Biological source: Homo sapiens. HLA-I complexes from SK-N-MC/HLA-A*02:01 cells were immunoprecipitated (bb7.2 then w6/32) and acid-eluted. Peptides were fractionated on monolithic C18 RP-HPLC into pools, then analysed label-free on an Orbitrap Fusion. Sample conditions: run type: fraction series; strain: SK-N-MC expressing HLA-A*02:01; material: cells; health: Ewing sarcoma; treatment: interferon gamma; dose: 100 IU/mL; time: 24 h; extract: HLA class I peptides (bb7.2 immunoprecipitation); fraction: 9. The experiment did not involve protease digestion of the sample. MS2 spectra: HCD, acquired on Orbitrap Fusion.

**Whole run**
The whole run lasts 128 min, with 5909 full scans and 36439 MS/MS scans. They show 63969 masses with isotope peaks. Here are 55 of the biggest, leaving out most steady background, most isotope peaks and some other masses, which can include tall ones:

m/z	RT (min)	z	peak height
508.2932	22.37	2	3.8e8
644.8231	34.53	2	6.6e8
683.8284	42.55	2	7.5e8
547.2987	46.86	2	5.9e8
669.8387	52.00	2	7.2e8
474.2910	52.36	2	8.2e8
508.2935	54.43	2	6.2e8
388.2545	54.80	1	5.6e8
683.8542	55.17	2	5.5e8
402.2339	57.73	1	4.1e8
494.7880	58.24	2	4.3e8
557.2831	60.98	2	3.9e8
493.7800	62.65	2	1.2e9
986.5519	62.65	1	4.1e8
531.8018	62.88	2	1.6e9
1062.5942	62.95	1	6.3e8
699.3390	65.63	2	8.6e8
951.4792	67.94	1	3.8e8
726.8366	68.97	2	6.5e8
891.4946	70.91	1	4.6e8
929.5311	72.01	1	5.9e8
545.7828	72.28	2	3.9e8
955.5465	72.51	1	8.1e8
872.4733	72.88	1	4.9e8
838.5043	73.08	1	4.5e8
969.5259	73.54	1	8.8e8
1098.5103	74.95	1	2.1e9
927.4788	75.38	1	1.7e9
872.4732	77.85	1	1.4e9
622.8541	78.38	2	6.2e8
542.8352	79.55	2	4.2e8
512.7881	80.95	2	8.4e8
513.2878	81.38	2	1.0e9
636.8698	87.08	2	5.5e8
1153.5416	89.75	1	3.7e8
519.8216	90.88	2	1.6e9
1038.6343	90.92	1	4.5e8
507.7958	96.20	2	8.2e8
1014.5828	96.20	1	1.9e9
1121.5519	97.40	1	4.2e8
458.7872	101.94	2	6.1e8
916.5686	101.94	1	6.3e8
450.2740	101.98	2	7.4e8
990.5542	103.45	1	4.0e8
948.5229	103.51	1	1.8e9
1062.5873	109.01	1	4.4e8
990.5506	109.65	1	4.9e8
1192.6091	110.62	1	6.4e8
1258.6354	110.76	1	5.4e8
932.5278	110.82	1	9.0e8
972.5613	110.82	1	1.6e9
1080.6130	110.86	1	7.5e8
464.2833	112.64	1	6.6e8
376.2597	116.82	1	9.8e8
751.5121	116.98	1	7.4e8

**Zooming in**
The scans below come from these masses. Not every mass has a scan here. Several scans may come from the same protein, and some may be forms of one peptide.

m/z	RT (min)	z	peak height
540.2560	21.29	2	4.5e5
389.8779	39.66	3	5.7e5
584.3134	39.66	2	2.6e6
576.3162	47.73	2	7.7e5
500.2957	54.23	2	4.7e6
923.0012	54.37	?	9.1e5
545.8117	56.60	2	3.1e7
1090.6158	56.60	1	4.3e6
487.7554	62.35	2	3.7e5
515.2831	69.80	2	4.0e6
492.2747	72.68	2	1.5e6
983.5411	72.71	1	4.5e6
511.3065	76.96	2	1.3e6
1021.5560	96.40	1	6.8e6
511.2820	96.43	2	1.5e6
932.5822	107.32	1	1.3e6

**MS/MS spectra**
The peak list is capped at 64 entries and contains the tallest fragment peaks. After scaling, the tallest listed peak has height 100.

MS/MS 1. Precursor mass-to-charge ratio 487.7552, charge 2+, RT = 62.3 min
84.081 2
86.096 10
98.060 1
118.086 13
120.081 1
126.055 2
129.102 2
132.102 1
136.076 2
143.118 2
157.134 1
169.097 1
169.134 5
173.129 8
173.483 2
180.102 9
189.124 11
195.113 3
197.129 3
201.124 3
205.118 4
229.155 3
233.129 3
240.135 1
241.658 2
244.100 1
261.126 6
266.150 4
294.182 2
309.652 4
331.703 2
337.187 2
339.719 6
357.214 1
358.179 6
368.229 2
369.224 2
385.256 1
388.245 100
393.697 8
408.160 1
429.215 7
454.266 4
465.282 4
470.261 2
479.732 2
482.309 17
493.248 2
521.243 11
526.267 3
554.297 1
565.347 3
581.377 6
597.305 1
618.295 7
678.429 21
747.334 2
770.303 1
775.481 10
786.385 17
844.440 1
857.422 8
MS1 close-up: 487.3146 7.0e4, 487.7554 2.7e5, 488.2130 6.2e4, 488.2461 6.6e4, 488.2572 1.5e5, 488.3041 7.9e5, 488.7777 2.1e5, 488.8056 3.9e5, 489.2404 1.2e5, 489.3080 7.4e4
Possible peptides:
#1 IM[Oxidation]PYPPAAV | firm
Interpreted peaks: 86.096 -> immonium L/I, 118.086 -> y1, 136.076 -> immonium Y, 189.124 -> y2, 197.129 -> b2-CH4SO, 233.129 -> a2, 240.135 -> int. PAA, 261.126 -> b2, 266.150 -> int. PPA, 294.182 -> b3-CH4SO, 337.187 -> int. PPAA, 357.214 -> y4, 358.179 -> b3, 408.160 -> int. M[Oxidation]PY, 429.215 -> int. YPPA, 454.266 -> y5, 493.248 -> a4, 521.243 -> b4, 526.267 -> int. PYPPA, 554.297 -> b5-CH4SO, 597.305 -> int. PYPPAA, 618.295 -> b5, 786.385 -> b7, 857.422 -> b8
Further peaks fit a co-eluting peptide: SLPPVPPRL (2+), giving 132.102 -> y1, 201.124 -> b2, 385.256 -> y3, 482.309 -> y4, 581.377 -> y5, 678.429 -> y6, 775.481 -> y7

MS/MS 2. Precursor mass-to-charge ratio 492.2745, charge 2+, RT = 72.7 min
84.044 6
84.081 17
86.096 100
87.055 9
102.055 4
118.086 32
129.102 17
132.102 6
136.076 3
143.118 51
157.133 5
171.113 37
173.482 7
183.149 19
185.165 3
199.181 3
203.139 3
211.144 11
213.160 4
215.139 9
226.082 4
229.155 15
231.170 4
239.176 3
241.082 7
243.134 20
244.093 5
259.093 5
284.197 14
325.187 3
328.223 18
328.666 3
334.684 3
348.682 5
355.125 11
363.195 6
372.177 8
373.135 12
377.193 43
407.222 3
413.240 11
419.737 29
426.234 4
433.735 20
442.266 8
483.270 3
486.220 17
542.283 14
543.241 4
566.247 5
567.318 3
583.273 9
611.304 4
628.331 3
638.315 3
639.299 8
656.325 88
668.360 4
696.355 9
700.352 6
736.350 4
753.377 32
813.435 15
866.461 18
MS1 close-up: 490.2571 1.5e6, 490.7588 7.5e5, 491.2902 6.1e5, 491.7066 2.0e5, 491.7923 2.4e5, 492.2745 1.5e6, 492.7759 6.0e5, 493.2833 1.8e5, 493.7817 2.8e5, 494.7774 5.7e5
Possible peptides:
#1 AVIEENPLV | firm
Interpreted peaks: 84.044 -> immonium E-H2O, 86.096 -> immonium L/I, 87.055 -> immonium N, 102.055 -> immonium E, 118.086 -> y1, 143.118 -> a2, 171.113 -> b2, 183.149 -> int. PL-CO, 211.144 -> int. PL, 213.160 -> y2-H2O, 215.139 -> int. IE-CO, 226.082 -> int. EN-H2O, 231.170 -> y2, 241.082 -> int. EE-H2O, 243.134 -> int. IE, 244.093 -> int. EN, 259.093 -> int. EE, 284.197 -> b3, 325.187 -> int. NPL, 328.223 -> y3, 355.125 -> int. EEN-H2O, 372.177 -> int. IEE, 373.135 -> int. EEN, 413.240 -> b4, 442.266 -> y4, 483.270 -> parent-H2O^2, 486.220 -> int. IEEN, 542.283 -> b5, 628.331 -> a6, 638.315 -> b6-H2O, 639.299 -> b6-NH3, 656.325 -> b6, 700.352 -> y6, 736.350 -> b7-NH3, 753.377 -> b7, 813.435 -> y7, 866.461 -> b8

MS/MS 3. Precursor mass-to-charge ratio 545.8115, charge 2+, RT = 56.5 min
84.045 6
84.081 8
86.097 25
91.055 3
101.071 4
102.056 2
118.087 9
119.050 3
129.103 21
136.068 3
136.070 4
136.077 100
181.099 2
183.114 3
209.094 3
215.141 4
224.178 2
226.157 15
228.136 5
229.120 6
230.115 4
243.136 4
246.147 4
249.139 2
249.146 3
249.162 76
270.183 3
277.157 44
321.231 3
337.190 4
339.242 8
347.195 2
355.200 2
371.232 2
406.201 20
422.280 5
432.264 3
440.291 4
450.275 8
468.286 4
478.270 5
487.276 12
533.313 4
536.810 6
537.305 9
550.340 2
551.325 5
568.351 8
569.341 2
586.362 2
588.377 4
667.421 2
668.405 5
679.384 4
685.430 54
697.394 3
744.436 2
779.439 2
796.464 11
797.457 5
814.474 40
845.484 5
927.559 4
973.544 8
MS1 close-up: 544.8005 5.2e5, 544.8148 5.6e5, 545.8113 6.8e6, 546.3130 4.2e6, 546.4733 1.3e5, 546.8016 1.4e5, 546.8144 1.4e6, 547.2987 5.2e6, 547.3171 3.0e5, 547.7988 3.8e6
Possible peptides:
#1 YLEPKLTQV | firm
Interpreted peaks: 84.045 -> immonium E-H2O, 84.081 -> immonium K-NH3, 86.097 -> immonium L/I, 101.071 -> immonium Q, 102.056 -> immonium E, 118.087 -> y1, 136.077 -> immonium Y, 215.141 -> int. LT, 226.157 -> int. PK, 228.136 -> y2-H2O, 229.120 -> y2-NH3, 230.115 -> int. TQ, 243.136 -> int. LE, 246.147 -> y2, 249.162 -> a2, 277.157 -> b2, 337.190 -> int. EPK-H2O, 339.242 -> int. PKL, 347.195 -> y3, 355.200 -> int. EPK, 406.201 -> b3, 440.291 -> int. PKLT, 468.286 -> int. LEPK, 478.270 -> b8-H2O^2, 487.276 -> b8^2, 536.810 -> parent-H2O^2, 537.305 -> parent-NH3^2, 568.351 -> int. PKLTQ, 588.377 -> y5, 667.421 -> y6-H2O, 668.405 -> y6-NH3, 685.430 -> y6, 744.436 -> b6, 796.464 -> y7-H2O, 814.474 -> y7, 845.484 -> b7, 927.559 -> y8, 973.544 -> b8

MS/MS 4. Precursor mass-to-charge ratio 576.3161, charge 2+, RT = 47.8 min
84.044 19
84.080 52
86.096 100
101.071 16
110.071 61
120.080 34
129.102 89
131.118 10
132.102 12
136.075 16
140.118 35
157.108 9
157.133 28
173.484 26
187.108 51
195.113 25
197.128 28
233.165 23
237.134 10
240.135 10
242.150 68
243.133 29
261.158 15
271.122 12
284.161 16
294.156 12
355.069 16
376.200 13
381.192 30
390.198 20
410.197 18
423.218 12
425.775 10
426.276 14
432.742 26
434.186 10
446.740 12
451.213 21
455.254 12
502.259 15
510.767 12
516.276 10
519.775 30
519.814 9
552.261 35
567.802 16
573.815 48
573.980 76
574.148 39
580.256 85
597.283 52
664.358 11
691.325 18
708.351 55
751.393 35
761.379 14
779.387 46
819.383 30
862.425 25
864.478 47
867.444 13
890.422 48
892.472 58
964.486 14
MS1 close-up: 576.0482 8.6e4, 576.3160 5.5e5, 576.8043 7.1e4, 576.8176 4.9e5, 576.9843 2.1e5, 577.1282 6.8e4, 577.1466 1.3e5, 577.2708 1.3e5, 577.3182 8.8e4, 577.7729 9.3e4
Possible peptides:
#1 RMYEKALQI | firm
Interpreted peaks: 84.044 -> immonium E-H2O, 84.080 -> immonium K-NH3, 86.096 -> immonium L/I, 101.071 -> immonium Q, 132.102 -> y1, 136.075 -> immonium Y, 242.150 -> y2-H2O, 243.133 -> y2-NH3, 271.122 -> b2-NH3, 381.192 -> b6-H2O^2, 390.198 -> b6^2, 423.218 -> a3, 432.742 -> y7^2, 434.186 -> b3-NH3, 446.740 -> b7^2, 451.213 -> b3, 502.259 -> b8-NH3^2, 510.767 -> b8^2, 552.261 -> a4, 567.802 -> parent-NH3^2, 580.256 -> b4, 691.325 -> b5-NH3, 708.351 -> b5, 751.393 -> a6, 761.379 -> b6-H2O, 779.387 -> b6, 864.478 -> y7, 892.472 -> b7

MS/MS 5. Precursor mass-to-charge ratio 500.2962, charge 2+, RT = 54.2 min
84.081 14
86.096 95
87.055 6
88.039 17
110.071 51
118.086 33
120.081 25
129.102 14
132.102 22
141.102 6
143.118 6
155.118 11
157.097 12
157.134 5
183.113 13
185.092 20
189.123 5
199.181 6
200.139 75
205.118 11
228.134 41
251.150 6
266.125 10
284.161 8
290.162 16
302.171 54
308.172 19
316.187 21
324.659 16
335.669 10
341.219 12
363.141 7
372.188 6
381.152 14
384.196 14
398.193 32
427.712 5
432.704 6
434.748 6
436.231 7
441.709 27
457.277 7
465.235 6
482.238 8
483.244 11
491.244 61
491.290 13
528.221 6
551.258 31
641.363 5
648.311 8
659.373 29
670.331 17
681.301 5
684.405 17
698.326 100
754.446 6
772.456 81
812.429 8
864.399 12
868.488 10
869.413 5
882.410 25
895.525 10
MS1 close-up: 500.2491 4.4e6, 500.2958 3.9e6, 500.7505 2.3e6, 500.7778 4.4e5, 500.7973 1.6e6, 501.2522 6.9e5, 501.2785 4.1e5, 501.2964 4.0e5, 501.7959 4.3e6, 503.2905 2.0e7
Possible peptides:
#1 NLLKNTPSI | good
Interpreted peaks: 84.081 -> immonium K-NH3, 86.096 -> immonium L/I, 87.055 -> a1, 132.102 -> y1, 200.139 -> a2, 228.134 -> b2, 316.187 -> y3, 341.219 -> b3, 434.748 -> b8^2, 457.277 -> int. LKNT, 491.290 -> parent-H2O^2, 641.363 -> y6-H2O, 659.373 -> y6, 684.405 -> b6, 754.446 -> y7-H2O, 772.456 -> y7, 868.488 -> b8
Further peaks fit a co-eluting peptide: GLHQDFPSV (2+), giving 118.086 -> y1, 205.118 -> y2, 302.171 -> y3, 308.172 -> b3, 436.231 -> b4, 551.258 -> b5, 698.326 -> b6, 882.410 -> b8

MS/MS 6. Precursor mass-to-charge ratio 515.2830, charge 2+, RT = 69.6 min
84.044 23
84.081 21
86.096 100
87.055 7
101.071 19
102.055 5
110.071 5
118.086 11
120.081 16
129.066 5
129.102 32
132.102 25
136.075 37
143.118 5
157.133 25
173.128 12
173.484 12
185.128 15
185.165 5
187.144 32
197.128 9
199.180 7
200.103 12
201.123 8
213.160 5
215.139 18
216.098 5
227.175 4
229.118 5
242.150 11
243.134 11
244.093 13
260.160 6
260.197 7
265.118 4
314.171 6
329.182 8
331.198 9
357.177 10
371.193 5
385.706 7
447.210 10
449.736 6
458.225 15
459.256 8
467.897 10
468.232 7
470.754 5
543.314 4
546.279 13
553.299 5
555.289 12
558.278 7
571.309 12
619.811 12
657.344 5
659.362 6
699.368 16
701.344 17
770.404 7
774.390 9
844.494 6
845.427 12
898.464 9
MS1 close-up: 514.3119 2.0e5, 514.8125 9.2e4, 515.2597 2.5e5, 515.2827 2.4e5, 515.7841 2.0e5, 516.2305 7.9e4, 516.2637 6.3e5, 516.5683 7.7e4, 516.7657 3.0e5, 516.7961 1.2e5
Possible peptides:
#1 TLNEIQAQL | firm
Interpreted peaks: 84.044 -> immonium E-H2O, 86.096 -> immonium L/I, 87.055 -> immonium N, 101.071 -> immonium Q, 102.055 -> immonium E, 132.102 -> y1, 187.144 -> a2, 197.128 -> b2-H2O, 215.139 -> b2, 242.150 -> y2-H2O, 243.134 -> y2-NH3, 260.160 -> y2, 314.171 -> y3-NH3, 329.182 -> b3, 331.198 -> y3, 357.177 -> int. LNE, 371.193 -> int. EIQ, 458.225 -> b4, 459.256 -> y4, 543.314 -> a5, 553.299 -> b5-H2O, 571.309 -> b5, 699.368 -> b6, 770.404 -> b7, 898.464 -> b8

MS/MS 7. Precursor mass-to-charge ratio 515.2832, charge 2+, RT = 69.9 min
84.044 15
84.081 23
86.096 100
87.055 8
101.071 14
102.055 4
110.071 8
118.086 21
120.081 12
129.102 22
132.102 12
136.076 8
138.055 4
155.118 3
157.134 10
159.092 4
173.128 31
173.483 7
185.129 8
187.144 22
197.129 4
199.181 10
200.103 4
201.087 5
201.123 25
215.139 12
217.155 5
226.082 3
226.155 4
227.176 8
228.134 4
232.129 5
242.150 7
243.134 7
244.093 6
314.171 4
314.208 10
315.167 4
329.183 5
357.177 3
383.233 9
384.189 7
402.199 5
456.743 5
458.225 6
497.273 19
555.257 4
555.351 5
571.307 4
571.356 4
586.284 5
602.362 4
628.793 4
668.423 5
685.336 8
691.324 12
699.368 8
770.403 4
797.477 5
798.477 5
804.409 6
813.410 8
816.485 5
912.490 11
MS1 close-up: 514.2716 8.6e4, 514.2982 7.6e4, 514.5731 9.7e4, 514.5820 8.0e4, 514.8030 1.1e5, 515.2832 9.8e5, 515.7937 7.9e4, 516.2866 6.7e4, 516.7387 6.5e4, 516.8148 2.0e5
Same precursor as scan 6 and at about the same time. The peaks in common include scan 6's b2, b3, b4, b5, b6, b7 and y1.
Possible peptides:
#1 TLNEIQAQL | firm
Interpreted peaks: 84.044 -> immonium E-H2O, 86.096 -> immonium L/I, 87.055 -> immonium N, 101.071 -> immonium Q, 102.055 -> immonium E, 132.102 -> y1, 187.144 -> a2, 197.129 -> b2-H2O, 215.139 -> b2, 242.150 -> y2-H2O, 243.134 -> y2-NH3, 314.171 -> y3-NH3, 329.183 -> b3, 357.177 -> int. LNE, 458.225 -> b4, 571.307 -> b5, 699.368 -> b6, 770.403 -> b7

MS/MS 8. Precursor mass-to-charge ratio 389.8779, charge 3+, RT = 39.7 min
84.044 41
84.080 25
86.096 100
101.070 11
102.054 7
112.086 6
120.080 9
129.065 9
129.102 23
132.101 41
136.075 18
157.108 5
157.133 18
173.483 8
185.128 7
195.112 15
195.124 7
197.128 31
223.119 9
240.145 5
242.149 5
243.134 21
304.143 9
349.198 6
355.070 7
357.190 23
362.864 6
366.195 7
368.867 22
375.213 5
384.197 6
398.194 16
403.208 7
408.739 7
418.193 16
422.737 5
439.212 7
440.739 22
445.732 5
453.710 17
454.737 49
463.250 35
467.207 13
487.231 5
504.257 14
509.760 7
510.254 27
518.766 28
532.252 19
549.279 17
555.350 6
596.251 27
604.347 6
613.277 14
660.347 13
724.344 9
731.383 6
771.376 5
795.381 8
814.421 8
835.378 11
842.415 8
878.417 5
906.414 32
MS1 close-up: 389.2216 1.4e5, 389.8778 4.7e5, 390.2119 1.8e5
Against scan 4, this peptide measures about 15.99 Da heavier. The peaks in common include scan 4's y1. Moved by the same mass, divided by the ion's charge: that scan's b3 to 467.207, b4 to 596.251, b5 to 724.344, b6 to 795.381, b6^2 to 398.194.
Possible peptides:
#1 RM[Oxidation]YEKALQI | firm
Interpreted peaks: 84.044 -> immonium E-H2O, 84.080 -> immonium K-NH3, 86.096 -> immonium L/I, 101.070 -> immonium Q, 102.054 -> immonium E, 112.086 -> immonium R-NH3, 132.101 -> y1, 136.075 -> immonium Y, 157.133 -> int. AL-CO, 185.128 -> int. AL, 240.145 -> b2-CH4SO, 242.149 -> y2-H2O, 243.134 -> y2-NH3, 304.143 -> b2, 398.194 -> b6^2, 403.208 -> b3-CH4SO, 439.212 -> a3, 445.732 -> b7-H2O^2, 454.737 -> b7^2, 467.207 -> b3, 509.760 -> b8-H2O^2, 510.254 -> b8-NH3^2, 518.766 -> b8^2, 532.252 -> b4-CH4SO, 555.350 -> y5-NH3, 596.251 -> b4, 660.347 -> b5-CH4SO, 724.344 -> b5, 731.383 -> b6-CH4SO, 795.381 -> b6

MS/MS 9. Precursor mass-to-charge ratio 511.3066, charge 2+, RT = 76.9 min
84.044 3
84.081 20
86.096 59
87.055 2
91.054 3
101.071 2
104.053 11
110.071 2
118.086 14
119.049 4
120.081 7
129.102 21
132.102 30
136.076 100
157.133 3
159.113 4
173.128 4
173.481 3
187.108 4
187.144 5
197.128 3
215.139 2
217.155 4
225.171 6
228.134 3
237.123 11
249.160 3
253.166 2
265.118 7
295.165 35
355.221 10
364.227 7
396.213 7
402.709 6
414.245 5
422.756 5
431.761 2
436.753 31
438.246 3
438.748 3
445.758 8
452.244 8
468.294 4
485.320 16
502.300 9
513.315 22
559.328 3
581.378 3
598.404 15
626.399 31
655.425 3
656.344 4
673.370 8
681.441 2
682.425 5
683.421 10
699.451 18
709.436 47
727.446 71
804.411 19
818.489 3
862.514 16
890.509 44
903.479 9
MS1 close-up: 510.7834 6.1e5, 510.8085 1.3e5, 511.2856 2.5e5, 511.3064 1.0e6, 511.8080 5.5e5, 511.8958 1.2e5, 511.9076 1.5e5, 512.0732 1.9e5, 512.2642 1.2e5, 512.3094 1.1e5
Possible peptides:
#1 RIGSVLTYI | good
Interpreted peaks: 86.096 -> immonium L/I, 132.102 -> y1, 136.076 -> immonium Y, 159.113 -> int. SV-CO, 187.108 -> int. SV, 187.144 -> int. LT-CO, 197.128 -> int. LT-H2O, 215.139 -> int. LT, 237.123 -> int. TY-CO, 253.166 -> b2-NH3, 265.118 -> int. TY, 295.165 -> y2, 355.221 -> b7-H2O^2, 364.227 -> b7^2, 396.213 -> y3, 414.245 -> b4, 436.753 -> b8-H2O^2, 445.758 -> b8^2, 485.320 -> a5, 502.300 -> parent-H2O^2, 513.315 -> b5, 598.404 -> a6, 626.399 -> b6, 699.451 -> a7, 709.436 -> b7-H2O, 727.446 -> b7, 862.514 -> a8, 890.509 -> b8
Further peaks fit a co-eluting peptide: KMSVLNMVV (2+), giving 118.086 -> y1, 217.155 -> y2, 559.328 -> b5, 673.370 -> b6, 804.411 -> b7, 903.479 -> b8

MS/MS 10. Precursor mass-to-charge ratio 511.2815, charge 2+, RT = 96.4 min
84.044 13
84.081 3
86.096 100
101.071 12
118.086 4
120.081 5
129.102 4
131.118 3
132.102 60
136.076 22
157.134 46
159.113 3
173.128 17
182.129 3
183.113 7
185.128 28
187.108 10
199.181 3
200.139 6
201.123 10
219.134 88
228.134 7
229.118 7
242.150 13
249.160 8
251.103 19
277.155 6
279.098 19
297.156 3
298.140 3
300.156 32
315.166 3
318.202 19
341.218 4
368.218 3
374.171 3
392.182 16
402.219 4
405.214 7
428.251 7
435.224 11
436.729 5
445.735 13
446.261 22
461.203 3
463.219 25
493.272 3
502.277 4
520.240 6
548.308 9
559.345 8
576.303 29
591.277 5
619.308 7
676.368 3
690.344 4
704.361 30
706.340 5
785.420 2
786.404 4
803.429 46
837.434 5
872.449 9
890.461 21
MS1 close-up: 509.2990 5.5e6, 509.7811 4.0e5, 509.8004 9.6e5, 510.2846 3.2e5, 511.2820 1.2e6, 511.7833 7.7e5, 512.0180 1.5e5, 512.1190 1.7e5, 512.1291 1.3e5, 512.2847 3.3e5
Possible peptides:
#1 ALDYLQVSL | firm
Interpreted peaks: 84.044 -> immonium Q-NH3, 86.096 -> immonium L/I, 101.071 -> immonium Q, 132.102 -> y1, 136.076 -> immonium Y, 157.134 -> a2, 159.113 -> int. VS-CO, 185.128 -> b2, 187.108 -> int. VS, 200.139 -> int. QV-CO, 201.123 -> y2-H2O, 219.134 -> y2, 228.134 -> int. QV, 229.118 -> int. LD, 242.150 -> int. LQ, 249.160 -> int. YL-CO, 251.103 -> int. DY-CO, 277.155 -> int. YL, 279.098 -> int. DY, 297.156 -> int. QVS-H2O, 300.156 -> b3, 315.166 -> int. QVS, 318.202 -> y3, 341.218 -> int. LQV, 392.182 -> int. LDY, 405.214 -> int. YLQ, 428.251 -> y4-H2O, 435.224 -> a4, 446.261 -> y4, 463.219 -> b4, 502.277 -> parent-H2O^2, 520.240 -> int. DYLQ, 548.308 -> a5, 559.345 -> y5, 576.303 -> b5, 676.368 -> a6, 704.361 -> b6, 785.420 -> b7-H2O, 786.404 -> b7-NH3, 803.429 -> b7, 837.434 -> y7, 872.449 -> b8-H2O, 890.461 -> b8

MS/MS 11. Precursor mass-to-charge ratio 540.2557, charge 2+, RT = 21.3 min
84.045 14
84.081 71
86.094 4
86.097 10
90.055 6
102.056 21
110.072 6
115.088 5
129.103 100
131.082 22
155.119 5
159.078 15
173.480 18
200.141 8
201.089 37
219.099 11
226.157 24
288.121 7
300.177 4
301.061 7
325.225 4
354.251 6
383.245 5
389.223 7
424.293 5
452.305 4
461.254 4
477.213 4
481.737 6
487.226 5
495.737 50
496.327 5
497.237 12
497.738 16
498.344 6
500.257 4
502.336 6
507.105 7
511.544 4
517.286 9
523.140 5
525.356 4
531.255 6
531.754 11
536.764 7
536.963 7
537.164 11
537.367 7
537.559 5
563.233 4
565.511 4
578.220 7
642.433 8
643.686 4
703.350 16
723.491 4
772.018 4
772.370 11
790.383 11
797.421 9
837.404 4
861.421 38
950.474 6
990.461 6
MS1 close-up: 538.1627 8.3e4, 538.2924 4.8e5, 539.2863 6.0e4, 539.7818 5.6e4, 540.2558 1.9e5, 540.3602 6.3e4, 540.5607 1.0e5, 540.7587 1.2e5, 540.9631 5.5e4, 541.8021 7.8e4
Possible peptides:
#1 KM[Oxidation]LQGESAEA | firm
Interpreted peaks: 84.045 -> immonium E-H2O, 84.081 -> immonium K-NH3, 86.097 -> immonium L/I, 90.055 -> y1, 102.056 -> immonium E, 201.089 -> y2-H2O, 219.099 -> y2, 288.121 -> int. ESA, 325.225 -> b3-CH4SO, 389.223 -> b3, 487.226 -> b9-NH3^2, 495.737 -> b9^2, 500.257 -> b4-NH3, 517.286 -> b4, 531.255 -> parent-H2O^2, 531.754 -> parent-NH3^2, 563.233 -> y6, 703.350 -> b6, 772.370 -> b7-H2O, 790.383 -> b7, 797.421 -> b8-CH4SO, 861.421 -> b8, 990.461 -> b9

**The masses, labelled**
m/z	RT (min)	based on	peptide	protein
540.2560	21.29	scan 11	KM[Oxidation]LQGESAEA	UTP6
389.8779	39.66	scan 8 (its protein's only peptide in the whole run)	RM[Oxidation]YEKALQI	TTC19 (rests on one peptide)
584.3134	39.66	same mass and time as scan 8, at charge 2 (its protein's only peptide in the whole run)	RM[Oxidation]YEKALQI	TTC19 (rests on one peptide)
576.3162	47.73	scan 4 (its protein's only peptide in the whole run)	RMYEKALQI	TTC19 (rests on one peptide)
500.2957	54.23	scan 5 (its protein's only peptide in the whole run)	NLLKNTPSI	PHAX (rests on one peptide)
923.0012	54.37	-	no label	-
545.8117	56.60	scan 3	YLEPKLTQV	PSME4
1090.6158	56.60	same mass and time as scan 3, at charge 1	YLEPKLTQV	PSME4
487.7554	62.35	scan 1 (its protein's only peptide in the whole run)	IM[Oxidation]PYPPAAV	AKNA (rests on one peptide)
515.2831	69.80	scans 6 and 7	TLNEIQAQL	TXLNG
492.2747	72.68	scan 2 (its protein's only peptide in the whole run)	AVIEENPLV	ZNF510 (rests on one peptide)
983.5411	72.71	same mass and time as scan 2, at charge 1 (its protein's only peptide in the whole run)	AVIEENPLV	ZNF510 (rests on one peptide)
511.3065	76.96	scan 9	RIGSVLTYI	PSME4
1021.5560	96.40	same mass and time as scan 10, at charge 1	ALDYLQVSL	CEP95
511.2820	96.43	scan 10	ALDYLQVSL	CEP95
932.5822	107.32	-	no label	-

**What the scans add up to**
- Scans 3 and 9: 2 peptides of Proteasome activator complex subunit 4 (PSME4, Q14997). These scans cover residues 1489-1497 and 1504-1512 of its 1843 residues.